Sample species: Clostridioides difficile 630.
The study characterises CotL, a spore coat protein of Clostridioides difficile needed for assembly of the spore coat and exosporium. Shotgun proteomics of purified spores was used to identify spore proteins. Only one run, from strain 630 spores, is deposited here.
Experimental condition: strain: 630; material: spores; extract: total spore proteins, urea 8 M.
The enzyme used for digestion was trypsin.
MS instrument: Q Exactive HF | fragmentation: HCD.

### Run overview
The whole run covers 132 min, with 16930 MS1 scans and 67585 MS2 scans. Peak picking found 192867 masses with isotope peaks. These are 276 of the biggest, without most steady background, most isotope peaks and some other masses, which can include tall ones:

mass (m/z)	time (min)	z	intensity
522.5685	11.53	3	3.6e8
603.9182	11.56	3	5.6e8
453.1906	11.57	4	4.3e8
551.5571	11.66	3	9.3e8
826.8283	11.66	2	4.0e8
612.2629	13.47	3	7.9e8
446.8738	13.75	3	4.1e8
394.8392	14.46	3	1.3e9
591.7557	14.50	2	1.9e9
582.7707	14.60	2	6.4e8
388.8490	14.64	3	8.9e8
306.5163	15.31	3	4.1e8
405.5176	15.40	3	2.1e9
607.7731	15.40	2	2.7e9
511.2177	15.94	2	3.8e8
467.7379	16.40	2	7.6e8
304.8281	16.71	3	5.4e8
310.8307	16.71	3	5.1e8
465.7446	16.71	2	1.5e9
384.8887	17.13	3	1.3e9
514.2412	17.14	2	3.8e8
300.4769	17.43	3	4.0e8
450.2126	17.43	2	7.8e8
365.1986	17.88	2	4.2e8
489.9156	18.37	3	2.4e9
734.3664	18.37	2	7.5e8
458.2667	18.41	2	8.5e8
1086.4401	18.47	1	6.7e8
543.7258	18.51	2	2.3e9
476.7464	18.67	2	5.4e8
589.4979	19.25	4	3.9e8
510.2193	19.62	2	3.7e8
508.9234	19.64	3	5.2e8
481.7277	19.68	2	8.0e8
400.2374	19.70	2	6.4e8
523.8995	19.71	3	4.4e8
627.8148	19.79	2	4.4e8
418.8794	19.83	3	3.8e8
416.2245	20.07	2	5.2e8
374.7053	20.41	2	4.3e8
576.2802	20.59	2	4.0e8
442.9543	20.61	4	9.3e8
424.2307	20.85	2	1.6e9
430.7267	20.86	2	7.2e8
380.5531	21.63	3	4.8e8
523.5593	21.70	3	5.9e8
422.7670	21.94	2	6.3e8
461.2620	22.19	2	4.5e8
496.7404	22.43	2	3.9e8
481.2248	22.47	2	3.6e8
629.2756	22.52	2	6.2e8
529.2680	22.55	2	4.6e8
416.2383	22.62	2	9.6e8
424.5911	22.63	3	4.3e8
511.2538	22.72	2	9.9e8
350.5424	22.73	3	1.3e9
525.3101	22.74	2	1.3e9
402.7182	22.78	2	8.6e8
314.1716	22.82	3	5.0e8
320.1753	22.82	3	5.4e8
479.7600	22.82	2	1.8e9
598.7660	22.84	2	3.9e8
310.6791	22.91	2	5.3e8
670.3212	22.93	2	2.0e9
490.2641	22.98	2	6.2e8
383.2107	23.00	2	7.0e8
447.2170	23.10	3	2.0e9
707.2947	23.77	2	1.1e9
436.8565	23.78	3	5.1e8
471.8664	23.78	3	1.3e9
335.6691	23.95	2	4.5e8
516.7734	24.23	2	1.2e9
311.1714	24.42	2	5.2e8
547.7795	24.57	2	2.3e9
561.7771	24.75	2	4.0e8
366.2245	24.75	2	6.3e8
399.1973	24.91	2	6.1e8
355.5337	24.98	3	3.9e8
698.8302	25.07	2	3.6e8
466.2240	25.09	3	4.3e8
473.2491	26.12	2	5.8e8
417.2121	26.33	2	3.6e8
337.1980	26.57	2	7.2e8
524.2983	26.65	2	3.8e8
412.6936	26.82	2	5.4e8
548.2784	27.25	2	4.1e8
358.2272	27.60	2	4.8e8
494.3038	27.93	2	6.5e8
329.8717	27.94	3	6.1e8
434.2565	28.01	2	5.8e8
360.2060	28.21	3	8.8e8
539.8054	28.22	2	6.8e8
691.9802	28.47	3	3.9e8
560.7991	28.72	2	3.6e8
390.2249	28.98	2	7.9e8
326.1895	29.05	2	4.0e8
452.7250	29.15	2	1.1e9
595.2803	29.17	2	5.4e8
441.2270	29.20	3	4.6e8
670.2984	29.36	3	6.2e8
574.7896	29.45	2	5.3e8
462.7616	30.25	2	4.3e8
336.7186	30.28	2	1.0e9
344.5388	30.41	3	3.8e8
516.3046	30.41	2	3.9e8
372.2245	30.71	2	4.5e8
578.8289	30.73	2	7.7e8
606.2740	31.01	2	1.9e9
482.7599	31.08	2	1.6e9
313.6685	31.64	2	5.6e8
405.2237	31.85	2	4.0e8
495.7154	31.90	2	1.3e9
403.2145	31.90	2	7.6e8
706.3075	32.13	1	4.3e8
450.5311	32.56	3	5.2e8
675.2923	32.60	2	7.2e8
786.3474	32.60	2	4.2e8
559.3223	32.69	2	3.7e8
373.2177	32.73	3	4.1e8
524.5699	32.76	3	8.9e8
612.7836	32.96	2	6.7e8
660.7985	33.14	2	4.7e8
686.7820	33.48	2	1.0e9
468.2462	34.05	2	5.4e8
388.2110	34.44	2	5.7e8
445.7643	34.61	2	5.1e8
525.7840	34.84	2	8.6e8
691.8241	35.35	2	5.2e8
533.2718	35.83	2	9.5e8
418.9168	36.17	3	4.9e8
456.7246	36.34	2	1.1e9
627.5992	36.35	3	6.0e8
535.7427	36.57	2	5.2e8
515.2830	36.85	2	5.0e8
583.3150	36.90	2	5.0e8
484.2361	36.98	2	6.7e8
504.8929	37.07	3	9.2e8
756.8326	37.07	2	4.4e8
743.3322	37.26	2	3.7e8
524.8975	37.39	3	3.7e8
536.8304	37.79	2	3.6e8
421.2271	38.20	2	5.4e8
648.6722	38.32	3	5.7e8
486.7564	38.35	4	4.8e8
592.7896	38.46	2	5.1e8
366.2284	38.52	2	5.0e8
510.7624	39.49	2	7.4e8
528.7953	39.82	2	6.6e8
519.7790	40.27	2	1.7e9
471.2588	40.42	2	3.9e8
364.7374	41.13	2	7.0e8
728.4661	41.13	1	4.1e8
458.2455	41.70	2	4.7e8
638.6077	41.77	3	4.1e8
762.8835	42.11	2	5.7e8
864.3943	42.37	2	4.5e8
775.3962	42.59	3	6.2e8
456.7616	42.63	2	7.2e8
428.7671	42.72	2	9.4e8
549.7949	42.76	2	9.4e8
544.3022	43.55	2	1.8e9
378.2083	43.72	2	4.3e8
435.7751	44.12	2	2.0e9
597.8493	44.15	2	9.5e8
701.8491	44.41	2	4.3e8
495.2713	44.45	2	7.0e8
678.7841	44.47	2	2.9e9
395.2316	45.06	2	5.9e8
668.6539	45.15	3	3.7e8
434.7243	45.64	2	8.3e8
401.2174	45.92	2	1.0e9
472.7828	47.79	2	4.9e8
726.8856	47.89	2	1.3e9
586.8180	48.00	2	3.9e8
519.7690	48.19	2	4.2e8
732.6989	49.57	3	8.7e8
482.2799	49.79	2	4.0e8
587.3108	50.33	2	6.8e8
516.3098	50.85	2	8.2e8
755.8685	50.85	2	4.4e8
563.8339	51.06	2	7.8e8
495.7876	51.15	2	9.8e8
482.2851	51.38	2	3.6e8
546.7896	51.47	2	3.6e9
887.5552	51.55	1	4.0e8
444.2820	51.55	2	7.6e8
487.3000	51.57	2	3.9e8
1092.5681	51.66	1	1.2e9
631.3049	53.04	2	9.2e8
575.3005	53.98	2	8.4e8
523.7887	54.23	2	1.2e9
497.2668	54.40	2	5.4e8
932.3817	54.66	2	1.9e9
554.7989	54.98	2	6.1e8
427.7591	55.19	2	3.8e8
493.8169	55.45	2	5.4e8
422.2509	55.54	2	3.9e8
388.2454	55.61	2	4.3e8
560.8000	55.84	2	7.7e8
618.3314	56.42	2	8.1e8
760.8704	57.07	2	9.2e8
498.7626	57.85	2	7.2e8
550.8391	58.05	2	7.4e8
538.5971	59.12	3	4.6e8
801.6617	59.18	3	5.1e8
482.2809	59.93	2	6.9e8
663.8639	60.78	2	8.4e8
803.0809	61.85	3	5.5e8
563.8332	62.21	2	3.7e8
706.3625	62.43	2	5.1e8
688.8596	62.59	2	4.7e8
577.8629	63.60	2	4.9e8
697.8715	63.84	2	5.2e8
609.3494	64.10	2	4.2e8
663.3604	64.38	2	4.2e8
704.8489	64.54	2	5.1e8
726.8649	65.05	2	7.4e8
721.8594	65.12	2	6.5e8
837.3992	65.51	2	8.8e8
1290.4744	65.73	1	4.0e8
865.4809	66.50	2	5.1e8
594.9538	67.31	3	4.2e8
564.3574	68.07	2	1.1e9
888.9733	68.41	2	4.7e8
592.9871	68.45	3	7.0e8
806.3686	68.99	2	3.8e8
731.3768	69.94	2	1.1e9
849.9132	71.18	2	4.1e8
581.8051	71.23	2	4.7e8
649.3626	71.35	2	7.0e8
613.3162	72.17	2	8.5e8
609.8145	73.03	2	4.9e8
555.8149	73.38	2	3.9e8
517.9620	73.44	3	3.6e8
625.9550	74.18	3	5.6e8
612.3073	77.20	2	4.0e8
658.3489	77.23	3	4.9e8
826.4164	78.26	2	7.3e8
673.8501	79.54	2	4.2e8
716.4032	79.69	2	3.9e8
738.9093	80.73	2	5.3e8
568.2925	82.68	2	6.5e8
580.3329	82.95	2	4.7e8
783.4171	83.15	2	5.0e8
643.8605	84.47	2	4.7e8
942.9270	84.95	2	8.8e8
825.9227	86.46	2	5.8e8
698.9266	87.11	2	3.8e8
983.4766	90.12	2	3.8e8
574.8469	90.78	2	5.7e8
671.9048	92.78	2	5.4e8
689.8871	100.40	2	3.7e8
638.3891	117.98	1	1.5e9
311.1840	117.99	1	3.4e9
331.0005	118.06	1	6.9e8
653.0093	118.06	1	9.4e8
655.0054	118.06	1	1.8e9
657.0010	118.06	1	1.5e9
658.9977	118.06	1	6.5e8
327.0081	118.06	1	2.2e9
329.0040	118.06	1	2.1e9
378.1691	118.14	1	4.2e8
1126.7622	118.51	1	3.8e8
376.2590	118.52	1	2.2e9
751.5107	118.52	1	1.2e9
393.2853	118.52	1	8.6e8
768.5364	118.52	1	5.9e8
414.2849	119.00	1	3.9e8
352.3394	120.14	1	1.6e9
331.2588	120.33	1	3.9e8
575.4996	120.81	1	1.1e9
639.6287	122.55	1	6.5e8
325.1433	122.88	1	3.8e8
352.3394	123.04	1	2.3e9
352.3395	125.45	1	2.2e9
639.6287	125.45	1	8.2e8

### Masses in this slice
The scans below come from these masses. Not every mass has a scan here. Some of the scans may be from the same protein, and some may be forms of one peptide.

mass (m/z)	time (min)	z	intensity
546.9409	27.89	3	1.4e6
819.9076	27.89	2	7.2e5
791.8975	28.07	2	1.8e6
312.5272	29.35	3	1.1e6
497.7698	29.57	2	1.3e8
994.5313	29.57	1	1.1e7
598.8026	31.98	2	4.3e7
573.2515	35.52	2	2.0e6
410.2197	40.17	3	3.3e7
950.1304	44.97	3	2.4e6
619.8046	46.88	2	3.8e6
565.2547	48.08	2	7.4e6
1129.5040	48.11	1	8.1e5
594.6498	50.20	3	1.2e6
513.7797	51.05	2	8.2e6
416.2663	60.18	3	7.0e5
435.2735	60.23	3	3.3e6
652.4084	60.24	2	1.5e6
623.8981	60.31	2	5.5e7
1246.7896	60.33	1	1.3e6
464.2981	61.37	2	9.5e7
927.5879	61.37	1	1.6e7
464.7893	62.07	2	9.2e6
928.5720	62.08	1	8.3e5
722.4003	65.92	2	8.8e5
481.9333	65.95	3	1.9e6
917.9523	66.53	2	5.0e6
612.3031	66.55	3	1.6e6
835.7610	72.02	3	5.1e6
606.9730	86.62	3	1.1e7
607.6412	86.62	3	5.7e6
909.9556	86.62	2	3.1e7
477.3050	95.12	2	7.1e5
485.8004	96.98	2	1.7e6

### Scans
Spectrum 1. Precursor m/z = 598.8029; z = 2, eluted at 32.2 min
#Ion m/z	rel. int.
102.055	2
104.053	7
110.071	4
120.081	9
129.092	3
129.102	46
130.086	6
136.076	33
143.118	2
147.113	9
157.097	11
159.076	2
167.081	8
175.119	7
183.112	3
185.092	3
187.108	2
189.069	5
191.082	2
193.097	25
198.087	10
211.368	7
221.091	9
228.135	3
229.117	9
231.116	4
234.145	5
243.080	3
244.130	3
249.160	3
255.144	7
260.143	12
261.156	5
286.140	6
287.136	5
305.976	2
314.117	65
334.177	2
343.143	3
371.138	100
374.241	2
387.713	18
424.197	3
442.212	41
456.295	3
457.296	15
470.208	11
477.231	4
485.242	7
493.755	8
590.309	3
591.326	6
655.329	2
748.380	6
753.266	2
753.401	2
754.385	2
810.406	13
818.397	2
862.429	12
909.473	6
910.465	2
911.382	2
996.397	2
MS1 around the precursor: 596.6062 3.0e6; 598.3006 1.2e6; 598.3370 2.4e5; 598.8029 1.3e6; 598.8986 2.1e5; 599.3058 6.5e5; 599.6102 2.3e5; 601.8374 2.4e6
Ion assignments: y1 147.113 | y2 234.145 | y4 477.231 | y5 590.309 | y7 810.406 | y8 909.473 | b2 159.076 | b4 287.136 | y1-H2O 129.102 | y1-NH3 130.086 | b3-H2O 198.087 | immonium E 102.055 | immonium Y 136.076
Top candidate: GTGAVGYINESK via the M+1 peak
P(correct): 0.90
Source protein: Phage-related cell wall hydrolase (Endolysin) (CD630_18980, Q187L1)

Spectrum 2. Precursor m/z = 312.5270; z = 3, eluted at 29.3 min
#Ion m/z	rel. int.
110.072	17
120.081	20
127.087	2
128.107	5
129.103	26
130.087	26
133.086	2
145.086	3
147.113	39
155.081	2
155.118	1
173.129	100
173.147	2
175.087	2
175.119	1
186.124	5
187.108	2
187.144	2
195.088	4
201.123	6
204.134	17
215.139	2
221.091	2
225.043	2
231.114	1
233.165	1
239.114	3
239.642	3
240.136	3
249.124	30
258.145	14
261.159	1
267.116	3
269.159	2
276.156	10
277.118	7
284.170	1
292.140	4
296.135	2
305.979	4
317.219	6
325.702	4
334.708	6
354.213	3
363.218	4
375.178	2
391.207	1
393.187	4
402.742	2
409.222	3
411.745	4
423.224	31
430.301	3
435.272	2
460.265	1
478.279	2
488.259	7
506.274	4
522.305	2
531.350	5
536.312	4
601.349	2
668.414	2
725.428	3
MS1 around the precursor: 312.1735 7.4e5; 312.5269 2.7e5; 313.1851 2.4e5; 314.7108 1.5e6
Ion assignments: y1 147.113 | y2 204.134 | y3 317.219 | y4 430.301 | y5 531.350 | y6 668.414 | y6++ 334.708 | y7 725.428 | y7++ 363.218 | y8++ 411.745 | b5 506.274 | y1-H2O 129.103 | y1-NH3 130.087 | y2-H2O 186.124 | y2-NH3 187.108 | y6-H2O++ 325.702 | y7-H2O++ 354.213 | y8-H2O++ 402.742 | b5-H2O 488.259 | b6-H2O 601.349 | a5 478.279 | internal PGH 292.140 | internal GHT 296.135 | internal PGHT 393.187 | internal GHTL 409.222 | immonium H 110.072
Top candidate: IPGHTLIGK
P(correct): 0.99
Source protein: Phage-related cell wall hydrolase (Endolysin) (CD630_18980, Q187L1)

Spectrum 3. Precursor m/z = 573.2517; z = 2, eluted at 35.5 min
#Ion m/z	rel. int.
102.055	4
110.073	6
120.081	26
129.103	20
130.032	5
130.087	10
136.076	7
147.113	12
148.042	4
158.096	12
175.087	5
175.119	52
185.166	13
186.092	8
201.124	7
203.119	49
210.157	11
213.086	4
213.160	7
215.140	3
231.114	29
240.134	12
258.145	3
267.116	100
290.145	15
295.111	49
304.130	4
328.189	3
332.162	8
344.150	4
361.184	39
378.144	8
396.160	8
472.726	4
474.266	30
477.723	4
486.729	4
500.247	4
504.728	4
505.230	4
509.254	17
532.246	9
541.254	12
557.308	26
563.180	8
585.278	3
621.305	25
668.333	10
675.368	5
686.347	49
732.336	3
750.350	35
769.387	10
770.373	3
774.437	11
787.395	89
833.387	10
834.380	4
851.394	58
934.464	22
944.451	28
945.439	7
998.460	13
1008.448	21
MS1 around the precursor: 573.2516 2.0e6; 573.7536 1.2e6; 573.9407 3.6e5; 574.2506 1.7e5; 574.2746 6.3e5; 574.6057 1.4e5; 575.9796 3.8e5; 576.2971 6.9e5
Ion assignments: y1 175.119 | y2 290.145 | y3 361.184 | y4 474.266 | y5 621.305 | y6 750.350 | y7 851.394 | y8 998.460 | b2 295.111 | b3 396.160 | y5-CH4SO 557.308 | y6-CH4SO 686.347 | y6-H2O 732.336 | y7-CH4SO 787.395 | y7-H2O 833.387 | y8-CH4SO 934.464 | b2-CH4SO 231.114 | b3-CH4SO 332.162 | b3-H2O 378.144 | a2 267.116 | precursor-CH4SO++ 541.254 | immonium E 102.055 | immonium F 120.081
Top candidate: M[Oxidation]FTEM[Oxidation]IADR
P(correct): 0.99
Source protein: Probable butyrate kinase (buk, Q18CK3)

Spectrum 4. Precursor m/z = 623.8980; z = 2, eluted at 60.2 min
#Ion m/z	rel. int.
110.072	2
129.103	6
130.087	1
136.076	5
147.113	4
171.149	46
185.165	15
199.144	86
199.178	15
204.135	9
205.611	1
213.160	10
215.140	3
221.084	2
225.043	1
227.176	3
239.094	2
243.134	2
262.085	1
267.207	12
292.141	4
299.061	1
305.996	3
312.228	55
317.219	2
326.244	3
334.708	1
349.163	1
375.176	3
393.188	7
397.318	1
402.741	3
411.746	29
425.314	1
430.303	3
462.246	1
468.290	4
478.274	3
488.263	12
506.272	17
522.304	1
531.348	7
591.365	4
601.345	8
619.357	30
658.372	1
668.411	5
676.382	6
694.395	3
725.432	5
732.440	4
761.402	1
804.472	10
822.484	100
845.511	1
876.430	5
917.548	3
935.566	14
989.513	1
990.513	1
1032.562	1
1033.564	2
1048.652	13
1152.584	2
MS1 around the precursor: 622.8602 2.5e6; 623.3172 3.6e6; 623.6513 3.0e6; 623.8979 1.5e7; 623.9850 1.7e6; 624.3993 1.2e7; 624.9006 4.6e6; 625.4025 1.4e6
Relative to scan 2, this peptide measures about 311.22 Da heavier. The peaks in common include scan 2's y2, y3, y4, y5, y6, y6++, y7 and y8++.
Ion assignments: y1 147.113 | y2 204.135 | y3 317.219 | y4 430.303 | y5 531.348 | y6 668.411 | y6++ 334.708 | y7 725.432 | y8 822.484 | y8++ 411.746 | y9 935.566 | y9++ 468.290 | y10 1048.652 | b2 199.144 | b3 312.228 | b4 425.314 | y1-H2O 129.103 | y1-NH3 130.087 | y8-H2O 804.472 | y8-H2O++ 402.741 | a2 171.149 | a4 397.318 | internal TL 215.140 | internal II 227.176 | internal PGH 292.141 | internal PGHT 393.188 | internal PGHTL 506.272 | internal PGHTLI 619.357 | immonium H 110.072
Top candidate: VVIIPGHTLIGK
P(correct): 0.99
Source protein: Phage-related cell wall hydrolase (Endolysin) (CD630_18980, Q187L1)
Apparently also in the isolation window: VIIETC[Carbamidomethyl]YLDEDEKIK [z=3] - b2 213.160 | b3 326.244 | y6 761.402 | y7 876.430 | y8 989.513 | y9 1152.584

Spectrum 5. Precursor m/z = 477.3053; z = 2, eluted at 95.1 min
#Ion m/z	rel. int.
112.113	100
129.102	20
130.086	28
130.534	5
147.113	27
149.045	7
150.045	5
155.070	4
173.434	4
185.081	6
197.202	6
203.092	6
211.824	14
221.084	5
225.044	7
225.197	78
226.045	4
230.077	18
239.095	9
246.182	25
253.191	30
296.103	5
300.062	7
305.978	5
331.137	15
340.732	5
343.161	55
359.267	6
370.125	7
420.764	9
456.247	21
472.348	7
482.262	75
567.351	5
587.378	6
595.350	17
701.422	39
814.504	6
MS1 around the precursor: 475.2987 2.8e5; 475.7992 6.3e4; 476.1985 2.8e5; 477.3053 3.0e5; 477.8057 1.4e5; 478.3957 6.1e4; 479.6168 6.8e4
Ion assignments: y1 147.113 | y2 246.182 | y3 359.267 | y4 472.348 | y5 587.378 | y6 701.422 | y7 814.504 | b2 253.191 | b4 482.262 | b5 595.350 | y1-H2O 129.102 | y1-NH3 130.086 | a1 112.113 | a2 225.197 | a5 567.351 | internal ND 230.077 | internal LND 343.161 | internal LNDL 456.247
Top candidate: [Delta:H(2)C(2)]-ILNDLIVK
P(correct): 0.90
Source protein: Phage-related cell wall hydrolase (Endolysin) (CD630_18980, Q187L1)

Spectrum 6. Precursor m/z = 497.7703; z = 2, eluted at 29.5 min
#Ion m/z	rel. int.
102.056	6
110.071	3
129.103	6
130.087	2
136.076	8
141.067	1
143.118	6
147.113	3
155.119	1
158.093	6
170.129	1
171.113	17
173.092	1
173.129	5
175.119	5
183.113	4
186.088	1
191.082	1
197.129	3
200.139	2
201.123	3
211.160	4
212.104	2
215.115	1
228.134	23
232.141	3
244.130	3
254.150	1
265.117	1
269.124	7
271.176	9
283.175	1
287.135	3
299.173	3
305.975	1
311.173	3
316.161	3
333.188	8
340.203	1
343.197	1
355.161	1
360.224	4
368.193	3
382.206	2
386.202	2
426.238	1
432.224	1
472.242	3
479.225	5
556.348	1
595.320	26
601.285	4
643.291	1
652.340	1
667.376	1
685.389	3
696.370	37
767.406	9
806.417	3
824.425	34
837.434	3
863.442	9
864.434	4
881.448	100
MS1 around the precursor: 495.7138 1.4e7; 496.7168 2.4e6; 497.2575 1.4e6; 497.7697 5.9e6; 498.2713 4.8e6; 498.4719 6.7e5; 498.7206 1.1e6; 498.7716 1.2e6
Ion assignments: y1 175.119 | y2 232.141 | y3 333.188 | y5 595.320 | y6 696.370 | y7 767.406 | y8 824.425 | y9 881.448 | b2 171.113 | b3 228.134 | b4 299.173 | y1-NH3 158.093 | y2-NH3 215.115 | y3-NH3 316.161 | y4-NH3 479.225 | y8-H2O 806.417 | y9-H2O 863.442 | y9-H2O++ 432.224 | b5-H2O 382.206 | a2 143.118 | a3 200.139 | a4 271.176 | internal AT 173.092 | internal TV-CO 173.129 | internal TV-H2O 183.113 | internal GGA 186.088 | internal TV 201.123 | internal YT 265.117 | internal GGAT 287.135 | immonium Y 136.076
Top candidate: IGGATVYTGR
P(correct): 0.99
Source protein: Phage-related cell wall hydrolase (Endolysin) (CD630_18980, Q187L1)

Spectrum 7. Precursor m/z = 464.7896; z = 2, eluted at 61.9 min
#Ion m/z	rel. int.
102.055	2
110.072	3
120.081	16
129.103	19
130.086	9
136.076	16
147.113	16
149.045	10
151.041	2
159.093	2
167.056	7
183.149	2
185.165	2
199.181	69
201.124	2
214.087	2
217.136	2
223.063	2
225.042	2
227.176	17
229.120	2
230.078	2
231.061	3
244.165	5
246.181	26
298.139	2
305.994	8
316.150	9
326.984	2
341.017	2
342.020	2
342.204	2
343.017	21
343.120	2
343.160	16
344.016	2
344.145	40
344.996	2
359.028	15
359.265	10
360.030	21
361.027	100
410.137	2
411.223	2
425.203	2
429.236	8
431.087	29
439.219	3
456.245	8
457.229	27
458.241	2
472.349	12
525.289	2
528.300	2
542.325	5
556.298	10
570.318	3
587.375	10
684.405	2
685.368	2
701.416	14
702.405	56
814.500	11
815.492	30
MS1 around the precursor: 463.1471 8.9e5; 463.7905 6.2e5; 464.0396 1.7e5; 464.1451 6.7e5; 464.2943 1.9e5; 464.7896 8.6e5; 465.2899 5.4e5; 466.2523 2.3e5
Against scan 5, this peptide measures about 25.03 Da lighter. The peaks in common include that scan's y1, y2, y3, y4 and y5. Moved by the same mass: that scan's b4 to 457.229, b5 to 570.318.
Ion assignments: y1 147.113 | y2 246.181 | y3 359.265 | y4 472.349 | y5 587.375 | y6 702.405 | y7 815.492 | b2 227.176 | b3 342.204 | b4 457.229 | b5 570.318 | y1-H2O 129.103 | y1-NH3 130.086 | b4-H2O 439.219 | a2 199.181 | a4 429.236 | internal LN[Deamidated]D 344.145
Top candidate: ILN[Deamidated]DLIVK
P(correct): 0.99
Source protein: Phage-related cell wall hydrolase (Endolysin) (CD630_18980, Q187L1)

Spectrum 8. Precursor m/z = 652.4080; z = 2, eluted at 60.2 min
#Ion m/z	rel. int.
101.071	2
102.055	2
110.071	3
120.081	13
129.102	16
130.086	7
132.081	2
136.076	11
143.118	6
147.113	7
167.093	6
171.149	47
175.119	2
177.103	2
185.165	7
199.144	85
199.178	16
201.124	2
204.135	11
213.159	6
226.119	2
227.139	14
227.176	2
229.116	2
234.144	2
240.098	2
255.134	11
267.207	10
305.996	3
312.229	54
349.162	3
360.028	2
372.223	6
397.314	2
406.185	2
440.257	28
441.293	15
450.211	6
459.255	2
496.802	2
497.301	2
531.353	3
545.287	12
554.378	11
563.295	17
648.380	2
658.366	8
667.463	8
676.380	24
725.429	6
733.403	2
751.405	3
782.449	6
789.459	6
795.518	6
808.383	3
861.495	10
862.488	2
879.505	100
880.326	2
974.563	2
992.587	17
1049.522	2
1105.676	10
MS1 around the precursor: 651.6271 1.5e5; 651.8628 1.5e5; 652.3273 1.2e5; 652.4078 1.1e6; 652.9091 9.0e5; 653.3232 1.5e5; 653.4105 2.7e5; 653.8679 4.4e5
Against scan 4, the neutral mass is about 57.02 Da heavier. The peaks in common include scan 4's b2, b3, y1, y2 and y5. Shifted by that mass, divided by the ion's charge: scan 4's y6 to 725.429, y7 to 782.449, y8 to 879.505, y8++ to 440.257, y9 to 992.587.
Ion assignments: y1 147.113 | y2 204.135 | y5 531.353 | y6 725.429 | y7 782.449 | y8 879.505 | y8++ 440.257 | y9 992.587 | y9++ 496.802 | y10 1105.676 | b2 199.144 | b3 312.229 | y1-H2O 129.102 | y1-NH3 130.086 | y8-H2O 861.495 | y8-NH3 862.488 | a2 171.149 | internal VI-CO 185.165 | internal VI 213.159 | internal II 227.176 | internal PGH[Carbamidomethyl] 349.162 | internal PGH[Carbamidomethyl]T 450.211 | internal PGH[Carbamidomethyl]TL 563.295 | internal PGH[Carbamidomethyl]TLI 676.380 | immonium H 110.071 | y9++ isotope 497.301
Top candidate: VVIIPGH[Carbamidomethyl]TLIGK
P(correct): 0.90
Source protein: Phage-related cell wall hydrolase (Endolysin) (CD630_18980, Q187L1)

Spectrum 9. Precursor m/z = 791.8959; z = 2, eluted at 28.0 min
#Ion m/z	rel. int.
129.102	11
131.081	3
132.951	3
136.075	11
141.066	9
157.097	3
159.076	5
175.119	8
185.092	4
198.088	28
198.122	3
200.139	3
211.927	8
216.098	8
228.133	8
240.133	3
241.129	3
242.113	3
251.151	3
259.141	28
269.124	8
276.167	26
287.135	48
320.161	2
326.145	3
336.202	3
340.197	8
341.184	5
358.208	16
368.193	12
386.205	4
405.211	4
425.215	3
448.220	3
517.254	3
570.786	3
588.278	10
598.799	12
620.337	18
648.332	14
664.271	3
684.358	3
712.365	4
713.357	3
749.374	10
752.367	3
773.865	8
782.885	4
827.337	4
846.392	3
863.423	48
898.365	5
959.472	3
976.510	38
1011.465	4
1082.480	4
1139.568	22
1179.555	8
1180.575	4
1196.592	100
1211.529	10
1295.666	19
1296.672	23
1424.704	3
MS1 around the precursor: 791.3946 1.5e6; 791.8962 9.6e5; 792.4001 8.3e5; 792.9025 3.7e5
Ion assignments: y1 175.119 | y2 276.167 | y3 405.211 | y5 620.337 | y6 749.374 | y7 863.423 | y8 976.510 | y9 1139.568 | y10 1196.592 | y10++ 598.799 | y11 1295.666 | y11++ 648.332 | y13++ 712.365 | b2 159.076 | b3 216.098 | b4 287.135 | b5 386.205 | y2-NH3 259.141 | y7-NH3 846.392 | y8-NH3 959.472 | y10-NH3 1179.555 | b2-H2O 141.066 | b3-H2O 198.088 | b4-H2O 269.124 | b5-H2O 368.193 | b6-H2O 425.215 | b7-H2O 588.278 | a2 131.081 | a5 358.208 | precursor-NH3++ 782.885 | internal VG-CO 129.102 | internal VG 157.097 | internal IN-CO 200.139 | internal IN 228.133 | internal VGY 320.161 | internal GYIN 448.220 | immonium Y 136.075 | y11 isotope 1296.672
Top candidate: GTGAVGYINESKETR via the M+1 peak
P(correct): 0.99
Source protein: Phage-related cell wall hydrolase (Endolysin) (CD630_18980, Q187L1)

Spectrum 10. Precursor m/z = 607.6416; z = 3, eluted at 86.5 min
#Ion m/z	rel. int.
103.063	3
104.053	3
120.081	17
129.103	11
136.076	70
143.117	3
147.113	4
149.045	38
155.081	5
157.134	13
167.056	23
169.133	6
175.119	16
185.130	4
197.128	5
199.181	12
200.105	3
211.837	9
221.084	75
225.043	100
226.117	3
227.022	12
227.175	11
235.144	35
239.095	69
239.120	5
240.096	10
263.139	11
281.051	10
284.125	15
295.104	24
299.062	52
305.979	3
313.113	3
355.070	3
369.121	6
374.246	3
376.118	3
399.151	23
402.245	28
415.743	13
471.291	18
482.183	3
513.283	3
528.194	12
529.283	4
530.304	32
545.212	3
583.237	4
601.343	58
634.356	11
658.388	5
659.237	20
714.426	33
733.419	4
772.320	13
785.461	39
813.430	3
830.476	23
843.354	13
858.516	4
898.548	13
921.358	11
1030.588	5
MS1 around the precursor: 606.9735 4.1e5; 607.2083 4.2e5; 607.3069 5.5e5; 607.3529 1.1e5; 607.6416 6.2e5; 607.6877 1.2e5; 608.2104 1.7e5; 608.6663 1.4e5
Ion assignments: y1 175.119 | y4 402.245 | y5 530.304 | y6 601.343 | y7 714.426 | y8 785.461 | y9 898.548 | b2 263.139 | b8 921.358 | y5-NH3 513.283 | b7-H2O 772.320 | a2 235.144 | internal PGE 284.125 | internal DEM 376.118 | internal PGED 399.151 | internal PGEDE 528.194 | internal PGEDEM 659.237 | immonium M 104.053 | immonium Y 136.076
Top candidate: VYPGEDEMIALAQGGLR via the M+2 peak
P(correct): 0.99
Source protein: Probable butyrate kinase (buk, Q18CK3)

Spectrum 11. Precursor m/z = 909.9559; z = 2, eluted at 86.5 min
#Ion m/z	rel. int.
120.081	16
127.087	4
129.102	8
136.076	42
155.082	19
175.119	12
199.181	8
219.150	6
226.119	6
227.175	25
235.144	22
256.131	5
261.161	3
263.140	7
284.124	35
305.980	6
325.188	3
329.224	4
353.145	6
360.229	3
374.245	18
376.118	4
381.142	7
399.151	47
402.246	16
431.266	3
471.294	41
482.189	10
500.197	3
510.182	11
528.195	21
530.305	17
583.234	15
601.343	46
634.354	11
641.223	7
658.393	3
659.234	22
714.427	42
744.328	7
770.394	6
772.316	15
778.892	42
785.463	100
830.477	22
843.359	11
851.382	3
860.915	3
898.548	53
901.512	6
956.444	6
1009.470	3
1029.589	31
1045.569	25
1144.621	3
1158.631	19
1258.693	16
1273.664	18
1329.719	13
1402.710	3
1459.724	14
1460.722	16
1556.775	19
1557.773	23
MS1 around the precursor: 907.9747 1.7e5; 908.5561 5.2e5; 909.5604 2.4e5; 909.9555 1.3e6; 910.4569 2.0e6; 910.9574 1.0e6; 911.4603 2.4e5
Ion assignments: y1 175.119 | y4 402.246 | y5 530.305 | y6 601.343 | y7 714.427 | y8 785.463 | y9 898.548 | y10 1029.589 | y11 1158.631 | y12 1273.664 | y13 1402.710 | y14 1459.724 | y15 1556.775 | y15++ 778.892 | b2 263.140 | b7-H2O 772.316 | a2 235.144 | internal PG-CO 127.087 | internal PG 155.082 | internal PGE 284.124 | internal DEM 376.118 | internal PGED 399.151 | internal PGEDE 528.195 | internal PGEDEM 659.234 | immonium Y 136.076 | y14 isotope 1460.722 | y15 isotope 1557.773
Top candidate: VYPGEDEMIALAQGGLR
P(correct): 0.99
Source protein: Probable butyrate kinase (buk, Q18CK3)

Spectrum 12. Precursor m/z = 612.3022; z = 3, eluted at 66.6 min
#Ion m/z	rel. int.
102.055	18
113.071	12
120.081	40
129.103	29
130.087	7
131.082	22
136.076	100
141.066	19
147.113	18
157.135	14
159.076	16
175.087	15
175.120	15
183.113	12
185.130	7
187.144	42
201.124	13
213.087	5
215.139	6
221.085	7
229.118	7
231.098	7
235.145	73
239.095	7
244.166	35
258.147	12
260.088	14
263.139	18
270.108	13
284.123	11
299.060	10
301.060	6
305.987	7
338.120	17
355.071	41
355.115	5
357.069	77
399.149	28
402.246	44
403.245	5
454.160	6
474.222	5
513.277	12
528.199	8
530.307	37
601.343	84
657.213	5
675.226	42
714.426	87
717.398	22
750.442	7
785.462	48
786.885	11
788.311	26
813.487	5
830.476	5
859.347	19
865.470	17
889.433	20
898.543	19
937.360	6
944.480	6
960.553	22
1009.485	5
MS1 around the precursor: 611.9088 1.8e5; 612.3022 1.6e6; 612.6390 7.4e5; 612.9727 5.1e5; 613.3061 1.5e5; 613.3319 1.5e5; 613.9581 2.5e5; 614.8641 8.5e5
Relative to scan 11, the neutral mass is about 15.99 Da heavier. The peaks in common include that scan's b2, y1, y4, y5, y6, y7, y8 and y9. Shifted by that mass, divided by the ion's charge: scan 11's y15++ to 786.885.
Ion assignments: y1 175.120 | y4 402.246 | y5 530.307 | y6 601.343 | y7 714.426 | y8 785.462 | y9 898.543 | y15++ 786.885 | b2 263.139 | b8 937.360 | y5-NH3 513.277 | a2 235.145 | internal IA-CO 157.135 | internal IA 185.130 | internal PGE 284.123 | internal PGED 399.149 | internal PGEDEM[Oxidation] 675.226 | immonium E 102.055 | immonium Y 136.076
Top candidate: VYPGEDEM[Oxidation]IALAQGGLR
P(correct): 0.95
Source protein: Probable butyrate kinase (buk, Q18CK3)

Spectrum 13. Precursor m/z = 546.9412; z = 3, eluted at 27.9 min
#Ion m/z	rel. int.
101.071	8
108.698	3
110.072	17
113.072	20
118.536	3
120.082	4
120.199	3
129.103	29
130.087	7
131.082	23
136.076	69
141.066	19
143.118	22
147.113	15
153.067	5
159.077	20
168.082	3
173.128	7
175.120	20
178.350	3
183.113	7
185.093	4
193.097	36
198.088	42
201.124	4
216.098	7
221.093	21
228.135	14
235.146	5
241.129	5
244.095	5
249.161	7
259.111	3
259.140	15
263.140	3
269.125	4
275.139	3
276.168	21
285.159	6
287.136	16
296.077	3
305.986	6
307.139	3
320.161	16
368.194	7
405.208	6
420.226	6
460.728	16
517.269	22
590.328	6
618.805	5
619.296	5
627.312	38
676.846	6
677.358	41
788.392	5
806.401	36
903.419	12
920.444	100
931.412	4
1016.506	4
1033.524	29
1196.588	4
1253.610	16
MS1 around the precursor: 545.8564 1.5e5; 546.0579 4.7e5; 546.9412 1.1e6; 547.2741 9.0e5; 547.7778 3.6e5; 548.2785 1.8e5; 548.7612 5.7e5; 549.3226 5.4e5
Ion assignments: y1 175.120 | y2 276.168 | y3 405.208 | y4 590.328 | y5 677.358 | y6 806.401 | y7 920.444 | y7++ 460.728 | y8 1033.524 | y8++ 517.269 | y9 1196.588 | y10 1253.610 | y10++ 627.312 | y11++ 676.846 | b2 159.077 | b3 216.098 | b4 287.136 | y2-NH3 259.140 | y6-H2O 788.392 | y7-NH3 903.419 | y8-NH3 1016.506 | y10-NH3++ 618.805 | b2-H2O 141.066 | b3-H2O 198.088 | b4-H2O 269.125 | b5-H2O 368.194 | a2 131.082 | internal GY-CO 193.097 | internal GY 221.093 | internal IN 228.135 | internal NE 244.095 | internal GAVG 285.159 | internal VGY 320.161 | immonium Y 136.076
Top candidate: GTGAVGYINESK[Carbamidomethyl]ETR
P(correct): 0.90
Source protein: Phage-related cell wall hydrolase (Endolysin) (CD630_18980, Q187L1)

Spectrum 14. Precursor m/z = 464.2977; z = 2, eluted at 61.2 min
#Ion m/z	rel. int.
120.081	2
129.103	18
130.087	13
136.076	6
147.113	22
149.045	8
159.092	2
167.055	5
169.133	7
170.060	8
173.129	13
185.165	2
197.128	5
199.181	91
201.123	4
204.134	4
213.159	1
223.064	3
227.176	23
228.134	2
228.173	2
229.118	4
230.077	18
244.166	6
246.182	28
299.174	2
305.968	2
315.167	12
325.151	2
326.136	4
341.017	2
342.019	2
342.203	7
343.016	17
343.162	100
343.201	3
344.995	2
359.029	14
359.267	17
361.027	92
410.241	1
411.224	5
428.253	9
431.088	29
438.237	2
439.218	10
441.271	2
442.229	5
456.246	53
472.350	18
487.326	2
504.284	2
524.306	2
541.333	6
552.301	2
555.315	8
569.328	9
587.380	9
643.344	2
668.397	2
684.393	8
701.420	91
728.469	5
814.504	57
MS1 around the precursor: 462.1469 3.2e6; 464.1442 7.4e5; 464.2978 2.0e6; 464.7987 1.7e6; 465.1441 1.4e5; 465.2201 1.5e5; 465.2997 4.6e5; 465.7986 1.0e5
Relative to scan 7, the neutral mass is about 0.98 Da lighter. The peaks in common include that scan's b2, y1, y2, y3, y4 and y5. Moved by the same mass: that scan's b4 to 456.246, b5 to 569.328, y6 to 701.420, y7 to 814.504.
Ion assignments: y1 147.113 | y2 246.182 | y3 359.267 | y4 472.350 | y5 587.380 | y6 701.420 | y7 814.504 | b2 227.176 | b4 456.246 | b5 569.328 | y1-H2O 129.103 | y1-NH3 130.087 | y2-H2O 228.173 | y6-NH3 684.393 | b4-H2O 438.237 | b4-NH3 439.218 | b5-NH3 552.301 | a2 199.181 | a4 428.253 | a5 541.333 | internal IV-CO 185.165 | internal DL-CO 201.123 | internal IV 213.159 | internal LN 228.134 | internal DL 229.118 | internal ND 230.077 | internal DLI 342.203 | internal LND 343.162 | internal DLIV 441.271
Top candidate: ILNDLIVK
P(correct): 0.99
Source protein: Phage-related cell wall hydrolase (Endolysin) (CD630_18980, Q187L1)

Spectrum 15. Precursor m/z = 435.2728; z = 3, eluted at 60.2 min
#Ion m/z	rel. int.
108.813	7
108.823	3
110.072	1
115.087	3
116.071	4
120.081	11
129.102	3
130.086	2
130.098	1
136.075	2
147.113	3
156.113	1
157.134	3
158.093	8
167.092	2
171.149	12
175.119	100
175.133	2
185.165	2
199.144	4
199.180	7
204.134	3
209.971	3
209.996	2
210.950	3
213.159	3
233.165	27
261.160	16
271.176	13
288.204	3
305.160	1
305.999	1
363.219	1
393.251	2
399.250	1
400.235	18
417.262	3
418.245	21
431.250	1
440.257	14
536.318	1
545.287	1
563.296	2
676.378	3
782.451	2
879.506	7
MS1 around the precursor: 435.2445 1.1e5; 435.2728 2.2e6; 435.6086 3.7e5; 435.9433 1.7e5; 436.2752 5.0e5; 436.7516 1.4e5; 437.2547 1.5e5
Ion assignments: y1 147.113 | y2 204.134 | y6++ 363.219 | y7 782.451 | y8 879.506 | y8++ 440.257 | b2 199.144 | y1-H2O 129.102 | y1-NH3 130.086 | y8-H2O++ 431.250 | a2 171.149 | immonium H 110.072
Top candidate: VVIIPGH[Carbamidomethyl]TLIGK
P(correct): 0.35
Alternatives: something else (confidence 0.65)
Source protein: Phage-related cell wall hydrolase (Endolysin) (CD630_18980, Q187L1), if the peptide is right

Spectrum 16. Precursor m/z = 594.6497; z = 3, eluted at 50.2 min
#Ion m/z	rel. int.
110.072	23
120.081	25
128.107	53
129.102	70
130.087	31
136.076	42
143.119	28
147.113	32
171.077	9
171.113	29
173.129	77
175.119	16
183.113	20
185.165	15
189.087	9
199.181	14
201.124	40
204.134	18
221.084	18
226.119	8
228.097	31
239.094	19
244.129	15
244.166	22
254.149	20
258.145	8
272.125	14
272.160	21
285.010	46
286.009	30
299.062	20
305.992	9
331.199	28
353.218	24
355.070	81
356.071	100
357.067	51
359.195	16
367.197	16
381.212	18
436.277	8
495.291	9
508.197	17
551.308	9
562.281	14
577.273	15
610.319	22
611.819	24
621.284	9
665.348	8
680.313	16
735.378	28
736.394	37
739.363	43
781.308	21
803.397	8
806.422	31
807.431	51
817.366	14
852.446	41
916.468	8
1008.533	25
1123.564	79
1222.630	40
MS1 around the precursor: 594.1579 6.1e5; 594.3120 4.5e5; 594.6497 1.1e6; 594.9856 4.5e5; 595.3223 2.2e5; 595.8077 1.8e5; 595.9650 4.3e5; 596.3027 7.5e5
Ion assignments: y1 147.113 | y2 204.134 | y3 367.197 | y4 495.291 | y5 610.319 | y6 739.363 | y7 852.446 | y9 1008.533 | y10 1123.564 | y10++ 562.281 | y11 1222.630 | y11++ 611.819 | b2 201.124 | y1-H2O 129.102 | y1-NH3 130.087 | b2-H2O 183.113 | a2 173.129 | internal TGI-H2O 254.149 | internal VN[Deamidated]G 272.125 | internal TGI 272.160 | internal STGI 359.195 | immonium Y 136.076
Top candidate: VTSTGIVN[Deamidated]GVIEDKYGK via the M+1 peak
P(correct): 0.90
Source protein: Phosphatidylethanolamine-binding regulatory protein (CD630_31670, Q181V7)

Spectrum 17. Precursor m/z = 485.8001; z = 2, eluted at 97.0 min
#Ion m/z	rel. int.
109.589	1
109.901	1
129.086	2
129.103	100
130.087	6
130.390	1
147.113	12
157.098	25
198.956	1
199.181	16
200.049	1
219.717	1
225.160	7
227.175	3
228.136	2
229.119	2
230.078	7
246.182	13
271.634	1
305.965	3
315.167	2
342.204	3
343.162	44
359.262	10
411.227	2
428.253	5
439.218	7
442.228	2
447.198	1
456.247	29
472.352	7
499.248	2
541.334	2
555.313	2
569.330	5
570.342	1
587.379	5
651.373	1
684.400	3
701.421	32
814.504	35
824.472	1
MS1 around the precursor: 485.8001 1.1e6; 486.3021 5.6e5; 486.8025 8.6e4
Against scan 14, the neutral mass is about 43.00 Da heavier. Shared peaks include that scan's y1, y2, y3, y4, y5, y6 and y7. Moved by the same mass: scan 14's b4 to 499.248.
Ion assignments: y1 147.113 | y2 246.182 | y3 359.262 | y4 472.352 | y5 587.379 | y6 701.421 | y7 814.504 | b1 157.098 | b4 499.248 | y1-NH3 130.087 | y5-NH3 570.342 | y6-NH3 684.400 | y6-H2O++ 342.204 | a1 129.103 | internal LI-CO 199.181 | internal LI 227.175 | internal LN 228.136 | internal DL 229.119 | internal ND 230.078 | internal LND 343.162 | internal LNDL 456.247
Top candidate: [Carbamyl]-ILNDLIVK
P(correct): 0.90
Source protein: Phage-related cell wall hydrolase (Endolysin) (CD630_18980, Q187L1)

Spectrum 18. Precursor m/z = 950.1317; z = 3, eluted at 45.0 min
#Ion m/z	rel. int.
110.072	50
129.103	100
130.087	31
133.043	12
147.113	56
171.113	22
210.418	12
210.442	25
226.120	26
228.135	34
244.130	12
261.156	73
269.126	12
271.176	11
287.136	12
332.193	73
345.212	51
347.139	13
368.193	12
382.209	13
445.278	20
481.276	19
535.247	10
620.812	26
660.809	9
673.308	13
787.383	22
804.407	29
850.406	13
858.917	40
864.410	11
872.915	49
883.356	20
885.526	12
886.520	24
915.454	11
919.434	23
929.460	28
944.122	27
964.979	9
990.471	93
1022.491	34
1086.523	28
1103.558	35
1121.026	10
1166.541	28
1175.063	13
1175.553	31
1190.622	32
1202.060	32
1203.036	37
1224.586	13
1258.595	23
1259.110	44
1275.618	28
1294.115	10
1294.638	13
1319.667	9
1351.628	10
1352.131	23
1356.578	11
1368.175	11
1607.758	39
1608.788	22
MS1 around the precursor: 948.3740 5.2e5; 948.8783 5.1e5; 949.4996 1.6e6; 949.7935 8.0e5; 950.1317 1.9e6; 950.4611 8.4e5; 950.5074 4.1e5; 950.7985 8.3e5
Ion assignments: y1 147.113 | y2 261.156 | y3 332.193 | y4 445.278 | y7 804.407 | y8 919.434 | y9 990.471 | y10 1103.558 | y11++ 620.812 | y21++ 1175.063 | y22++ 1224.586 | b2 171.113 | b3 228.135 | b12 1190.622 | b13 1319.667 | b16 1607.758 | b17++ 872.915 | b18++ 929.460 | b19++ 964.979 | b20++ 1022.491 | b21++ 1086.523 | b22++ 1166.541 | b23++ 1202.060 | b24++ 1258.595 | b25++ 1294.115 | y1-H2O 129.103 | y1-NH3 130.087 | y2-NH3 244.130 | y7-NH3 787.383 | b5-H2O 382.209 | b6-H2O 481.276 | b17-NH3++ 864.410 | precursor-NH3+++ 944.122 | internal GGAT 287.136 | immonium H 110.072 | immonium C(cam) 133.043
Top candidate: IGGATVYTGRVDESSNHLADQC[Carbamidomethyl]AIANK via the M+1 peak
P(correct): 0.98
Source protein: Phage-related cell wall hydrolase (Endolysin) (CD630_18980, Q187L1)

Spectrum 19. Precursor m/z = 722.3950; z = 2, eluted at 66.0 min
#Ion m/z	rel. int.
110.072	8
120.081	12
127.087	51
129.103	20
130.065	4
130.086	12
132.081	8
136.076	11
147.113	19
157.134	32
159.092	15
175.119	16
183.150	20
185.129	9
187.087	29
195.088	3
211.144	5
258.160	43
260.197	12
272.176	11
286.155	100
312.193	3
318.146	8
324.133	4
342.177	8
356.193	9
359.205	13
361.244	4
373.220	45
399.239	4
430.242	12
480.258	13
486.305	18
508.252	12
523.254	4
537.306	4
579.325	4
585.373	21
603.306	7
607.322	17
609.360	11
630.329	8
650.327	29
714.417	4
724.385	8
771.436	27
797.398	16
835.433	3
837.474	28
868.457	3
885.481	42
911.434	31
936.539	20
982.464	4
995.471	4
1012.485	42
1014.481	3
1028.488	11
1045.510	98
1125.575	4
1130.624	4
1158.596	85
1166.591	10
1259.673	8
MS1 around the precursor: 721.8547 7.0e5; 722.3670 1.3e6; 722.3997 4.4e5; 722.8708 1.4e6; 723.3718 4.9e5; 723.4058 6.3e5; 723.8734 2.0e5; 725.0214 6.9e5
Ion assignments: y1 147.113 | y2 260.197 | y3 361.244 | y5 609.360 | y6 724.385 | y7 837.474 | y8 936.539 | y9++ 537.306 | y10 1130.624 | y11 1259.673 | y11++ 630.329 | b2 185.129 | b5 508.252 | b6 607.322 | b8 835.433 | y1-H2O 129.103 | y1-NH3 130.086 | b11-H2O 1166.591 | a2 157.134 | a5 480.258 | a6 579.325 | internal EGH 324.133 | immonium H 110.072 | immonium F 120.081
Top candidate: AIEGHVLDTFTLK
P(correct): 0.99
Source protein: Phosphatidylethanolamine-binding regulatory protein (CD630_31670, Q181V7)
Apparently also in the isolation window: VWIC[Carbamidomethyl]NGEVLPTR [z=2] - y1 175.119 | b2 286.155 | y3 373.220 | b3 399.239 | y4 486.305 | y5 585.373 | y6 714.417 | y7 771.436 | y8 885.481 | y9 1045.510 | y10 1158.596

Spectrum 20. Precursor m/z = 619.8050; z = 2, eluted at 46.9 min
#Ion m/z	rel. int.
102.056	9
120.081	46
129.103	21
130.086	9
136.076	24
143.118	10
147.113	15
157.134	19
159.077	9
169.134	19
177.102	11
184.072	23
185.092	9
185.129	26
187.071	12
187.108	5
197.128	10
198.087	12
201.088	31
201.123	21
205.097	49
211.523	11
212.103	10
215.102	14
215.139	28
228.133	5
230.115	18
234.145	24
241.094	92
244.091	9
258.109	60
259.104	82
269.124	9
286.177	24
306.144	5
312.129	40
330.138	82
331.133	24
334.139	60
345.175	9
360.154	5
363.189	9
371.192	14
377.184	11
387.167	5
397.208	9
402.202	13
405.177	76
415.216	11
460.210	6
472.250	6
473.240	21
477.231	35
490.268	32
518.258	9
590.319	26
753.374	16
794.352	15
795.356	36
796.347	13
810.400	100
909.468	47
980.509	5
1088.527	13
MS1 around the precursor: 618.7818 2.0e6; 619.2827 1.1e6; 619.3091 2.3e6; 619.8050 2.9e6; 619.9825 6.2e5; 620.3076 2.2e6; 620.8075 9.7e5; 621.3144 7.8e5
Ion assignments: y1 147.113 | y2 234.145 | y3 363.189 | y4 477.231 | y5 590.319 | y6 753.374 | y7 810.400 | y8 909.468 | y9 980.509 | b3 259.104 | b4 330.138 | y1-H2O 129.103 | y1-NH3 130.086 | y3-H2O 345.175 | y4-NH3 460.210 | b2-H2O 184.072 | b3-H2O 241.094 | b4-H2O 312.129 | internal TG 159.077 | internal TGA-H2O 212.103 | internal IN 228.133 | internal TGA 230.115 | internal NE 244.091 | immonium E 102.056 | immonium Y 136.076
Top candidate: [Carbamyl]-GTGAVGYINESK
P(correct): 0.85
Alternatives: something else (confidence 0.15)
Source protein: Phage-related cell wall hydrolase (Endolysin) (CD630_18980, Q187L1)

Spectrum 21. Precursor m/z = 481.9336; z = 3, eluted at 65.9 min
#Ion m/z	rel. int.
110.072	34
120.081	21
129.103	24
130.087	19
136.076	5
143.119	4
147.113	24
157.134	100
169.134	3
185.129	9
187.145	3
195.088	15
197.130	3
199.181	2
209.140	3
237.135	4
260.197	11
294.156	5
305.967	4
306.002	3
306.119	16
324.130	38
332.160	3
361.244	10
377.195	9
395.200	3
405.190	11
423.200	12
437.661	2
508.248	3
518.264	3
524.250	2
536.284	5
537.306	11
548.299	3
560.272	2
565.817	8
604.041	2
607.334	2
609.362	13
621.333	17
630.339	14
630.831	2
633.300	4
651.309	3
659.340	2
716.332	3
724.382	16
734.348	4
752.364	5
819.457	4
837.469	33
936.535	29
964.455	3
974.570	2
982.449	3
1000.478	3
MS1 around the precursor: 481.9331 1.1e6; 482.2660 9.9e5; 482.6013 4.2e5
The same neutral mass as scan 19, in a different charge state and at about the same time. Shared peaks include scan 19's y2, y3, y5, y6, y7, y8, y9++ and y11++.
Ion assignments: y1 147.113 | y2 260.197 | y3 361.244 | y5 609.362 | y6 724.382 | y7 837.469 | y8 936.535 | y9++ 537.306 | y10++ 565.817 | y11++ 630.339 | b2 185.129 | b5 508.248 | y1-H2O 129.103 | y1-NH3 130.087 | y7-H2O 819.457 | y11-H2O++ 621.333 | a2 157.134 | internal GH 195.088 | internal HV-CO 209.140 | internal HV 237.135 | internal GHV 294.156 | internal EGH-H2O 306.119 | internal EGH 324.130 | internal EGHV 423.200 | immonium H 110.072 | immonium F 120.081
Top candidate: AIEGHVLDTFTLK
P(correct): 0.99
Source protein: Phosphatidylethanolamine-binding regulatory protein (CD630_31670, Q181V7)

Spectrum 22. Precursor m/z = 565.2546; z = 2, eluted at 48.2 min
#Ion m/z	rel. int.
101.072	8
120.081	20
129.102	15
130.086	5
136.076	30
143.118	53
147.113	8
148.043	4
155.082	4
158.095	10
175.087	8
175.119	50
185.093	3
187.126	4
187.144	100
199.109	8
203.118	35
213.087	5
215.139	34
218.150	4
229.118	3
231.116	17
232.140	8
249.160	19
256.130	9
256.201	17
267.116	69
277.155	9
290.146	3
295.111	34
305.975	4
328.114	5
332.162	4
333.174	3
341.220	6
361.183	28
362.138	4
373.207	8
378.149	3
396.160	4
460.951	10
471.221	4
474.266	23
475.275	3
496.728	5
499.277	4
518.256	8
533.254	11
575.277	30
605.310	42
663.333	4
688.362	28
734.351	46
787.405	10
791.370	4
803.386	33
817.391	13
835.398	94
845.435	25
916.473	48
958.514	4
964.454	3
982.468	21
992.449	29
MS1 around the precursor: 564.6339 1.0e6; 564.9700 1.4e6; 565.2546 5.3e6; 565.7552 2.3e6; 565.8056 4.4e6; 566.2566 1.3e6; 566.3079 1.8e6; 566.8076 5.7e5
Relative to scan 3, this peptide measures about 15.99 Da lighter. Recurring here: that scan's b2, b3, y1, y2, y3 and y4. Shifted by that mass: that scan's y5 to 605.310, y6 to 734.351, y7 to 835.398, y8 to 982.468.
Ion assignments: y1 175.119 | y2 290.146 | y3 361.183 | y4 474.266 | y5 605.310 | y6 734.351 | y7 835.398 | y8 982.468 | b2 295.111 | b3 396.160 | y1-NH3 158.095 | y7-H2O 817.391 | y8-H2O 964.454 | b3-CH4SO 332.162 | b3-H2O 378.149 | a2 267.116 | precursor-CH4SO++ 533.254 | internal TEM 362.138 | immonium F 120.081
Top candidate: M[Oxidation]FTEMIADR
P(correct): 0.99
Source protein: Probable butyrate kinase (buk, Q18CK3)
Apparently also in the isolation window: TIIDIGGQDAK [z=2] - y1 147.113 | b2 215.139 | y2 218.150 | y3 333.174 | y5 518.256 | y6 575.277 | y7 688.362 | y8 803.386 | y9 916.473

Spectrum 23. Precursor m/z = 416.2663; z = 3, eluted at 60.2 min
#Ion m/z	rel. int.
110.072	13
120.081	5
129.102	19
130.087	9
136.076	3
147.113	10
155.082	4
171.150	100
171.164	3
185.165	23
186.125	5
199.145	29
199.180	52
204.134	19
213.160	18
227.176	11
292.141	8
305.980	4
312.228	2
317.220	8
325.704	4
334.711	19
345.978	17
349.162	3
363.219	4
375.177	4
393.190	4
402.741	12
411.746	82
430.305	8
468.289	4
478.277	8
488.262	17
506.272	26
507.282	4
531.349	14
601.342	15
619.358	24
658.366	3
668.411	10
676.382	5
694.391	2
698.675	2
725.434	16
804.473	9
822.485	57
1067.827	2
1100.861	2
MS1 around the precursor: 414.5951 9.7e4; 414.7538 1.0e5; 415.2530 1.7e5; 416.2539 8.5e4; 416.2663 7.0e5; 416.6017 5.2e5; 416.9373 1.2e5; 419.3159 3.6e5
The same neutral mass as scan 4, in a different charge state and at about the same time. Shared peaks include that scan's y4, y5, y6, y6++, y7, y8, y8++ and y9++.
Ion assignments: y1 147.113 | y2 204.134 | y3 317.220 | y4 430.305 | y5 531.349 | y6 668.411 | y6++ 334.711 | y7 725.434 | y7++ 363.219 | y8 822.485 | y8++ 411.746 | y9++ 468.289 | b2 199.145 | b3 312.228 | y1-H2O 129.102 | y1-NH3 130.087 | y2-H2O 186.125 | y6-H2O++ 325.704 | y8-H2O 804.473 | y8-H2O++ 402.741 | a2 171.150 | internal PG 155.082 | internal VI-CO 185.165 | internal II-CO 199.180 | internal VI 213.160 | internal II 227.176 | internal PGH 292.141 | internal PGHT 393.190 | internal PGHTL 506.272 | internal PGHTLI 619.358 | immonium H 110.072
Top candidate: VVIIPGHTLIGK
P(correct): 0.99
Source protein: Phage-related cell wall hydrolase (Endolysin) (CD630_18980, Q187L1)

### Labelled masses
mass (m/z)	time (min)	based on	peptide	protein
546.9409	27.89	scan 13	GTGAVGYINESK[Carbamidomethyl]ETR	Phage-related cell wall hydrolase (Endolysin) (Q187L1)
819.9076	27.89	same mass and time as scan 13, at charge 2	GTGAVGYINESK[Carbamidomethyl]ETR	Phage-related cell wall hydrolase (Endolysin) (Q187L1)
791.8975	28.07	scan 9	GTGAVGYINESKETR via the M+1 peak	Phage-related cell wall hydrolase (Endolysin) (Q187L1)
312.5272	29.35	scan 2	IPGHTLIGK	Phage-related cell wall hydrolase (Endolysin) (Q187L1)
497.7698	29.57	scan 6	IGGATVYTGR	Phage-related cell wall hydrolase (Endolysin) (Q187L1)
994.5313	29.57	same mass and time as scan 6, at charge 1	IGGATVYTGR	Phage-related cell wall hydrolase (Endolysin) (Q187L1)
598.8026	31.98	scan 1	GTGAVGYINESK via the M+1 peak	Phage-related cell wall hydrolase (Endolysin) (Q187L1)
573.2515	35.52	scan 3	M[Oxidation]FTEM[Oxidation]IADR	buk
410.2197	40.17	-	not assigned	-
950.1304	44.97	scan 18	IGGATVYTGRVDESSNHLADQC[Carbamidomethyl]AIANK via the M+1 peak	Phage-related cell wall hydrolase (Endolysin) (Q187L1)
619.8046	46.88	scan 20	[Carbamyl]-GTGAVGYINESK	Phage-related cell wall hydrolase (Endolysin) (Q187L1)
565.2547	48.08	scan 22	M[Oxidation]FTEMIADR	buk
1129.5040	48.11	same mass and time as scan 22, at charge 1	M[Oxidation]FTEMIADR	buk
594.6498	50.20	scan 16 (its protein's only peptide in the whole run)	VTSTGIVN[Deamidated]GVIEDKYGK via the M+1 peak	Phosphatidylethanolamine-binding regulatory protein (Q181V7) (rests on one peptide)
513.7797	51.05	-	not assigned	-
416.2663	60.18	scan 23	VVIIPGHTLIGK	Phage-related cell wall hydrolase (Endolysin) (Q187L1)
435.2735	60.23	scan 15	VVIIPGH[Carbamidomethyl]TLIGK (only a guess)	Phage-related cell wall hydrolase (Endolysin) (Q187L1), if the peptide is right
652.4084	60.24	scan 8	VVIIPGH[Carbamidomethyl]TLIGK	Phage-related cell wall hydrolase (Endolysin) (Q187L1)
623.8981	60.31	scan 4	VVIIPGHTLIGK	Phage-related cell wall hydrolase (Endolysin) (Q187L1)
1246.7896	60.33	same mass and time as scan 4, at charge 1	VVIIPGHTLIGK	Phage-related cell wall hydrolase (Endolysin) (Q187L1)
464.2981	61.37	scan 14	ILNDLIVK	Phage-related cell wall hydrolase (Endolysin) (Q187L1)
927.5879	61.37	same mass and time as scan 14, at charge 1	ILNDLIVK	Phage-related cell wall hydrolase (Endolysin) (Q187L1)
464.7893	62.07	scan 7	ILN[Deamidated]DLIVK	Phage-related cell wall hydrolase (Endolysin) (Q187L1)
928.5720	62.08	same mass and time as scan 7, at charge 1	ILN[Deamidated]DLIVK	Phage-related cell wall hydrolase (Endolysin) (Q187L1)
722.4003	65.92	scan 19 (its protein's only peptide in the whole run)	AIEGHVLDTFTLK	Phosphatidylethanolamine-binding regulatory protein (Q181V7) (rests on one peptide)
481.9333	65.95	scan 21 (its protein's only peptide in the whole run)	AIEGHVLDTFTLK	Phosphatidylethanolamine-binding regulatory protein (Q181V7) (rests on one peptide)
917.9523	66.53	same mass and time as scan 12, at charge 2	VYPGEDEM[Oxidation]IALAQGGLR	buk
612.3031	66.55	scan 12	VYPGEDEM[Oxidation]IALAQGGLR	buk
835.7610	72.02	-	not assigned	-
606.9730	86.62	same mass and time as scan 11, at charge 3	VYPGEDEMIALAQGGLR	buk
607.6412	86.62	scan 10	VYPGEDEMIALAQGGLR via the M+2 peak	buk
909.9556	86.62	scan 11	VYPGEDEMIALAQGGLR	buk
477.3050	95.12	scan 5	[Delta:H(2)C(2)]-ILNDLIVK	Phage-related cell wall hydrolase (Endolysin) (Q187L1)
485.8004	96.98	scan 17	[Carbamyl]-ILNDLIVK	Phage-related cell wall hydrolase (Endolysin) (Q187L1)

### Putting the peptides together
- Scans 1, 2, 4, 5, 6, 7, 8, 9, 13, 14, 17, 18, 20 and 23: 7 peptides of Phage-related cell wall hydrolase (Endolysin) (CD630_18980, Q187L1). These scans cover residues 3-37 and 41-67 of its 262 residues. Scan 15 may belong here too.
- Scans 3, 10, 11, 12 and 22: 2 peptides of Probable butyrate kinase (buk, Q18CK3). These scans cover residues 313-321 and 330-346 of its 359 residues.
- Scans 16, 19 and 21: 2 peptides of Phosphatidylethanolamine-binding regulatory protein (CD630_31670, Q181V7). These scans cover residues 3-19 and 148-160 of its 165 residues.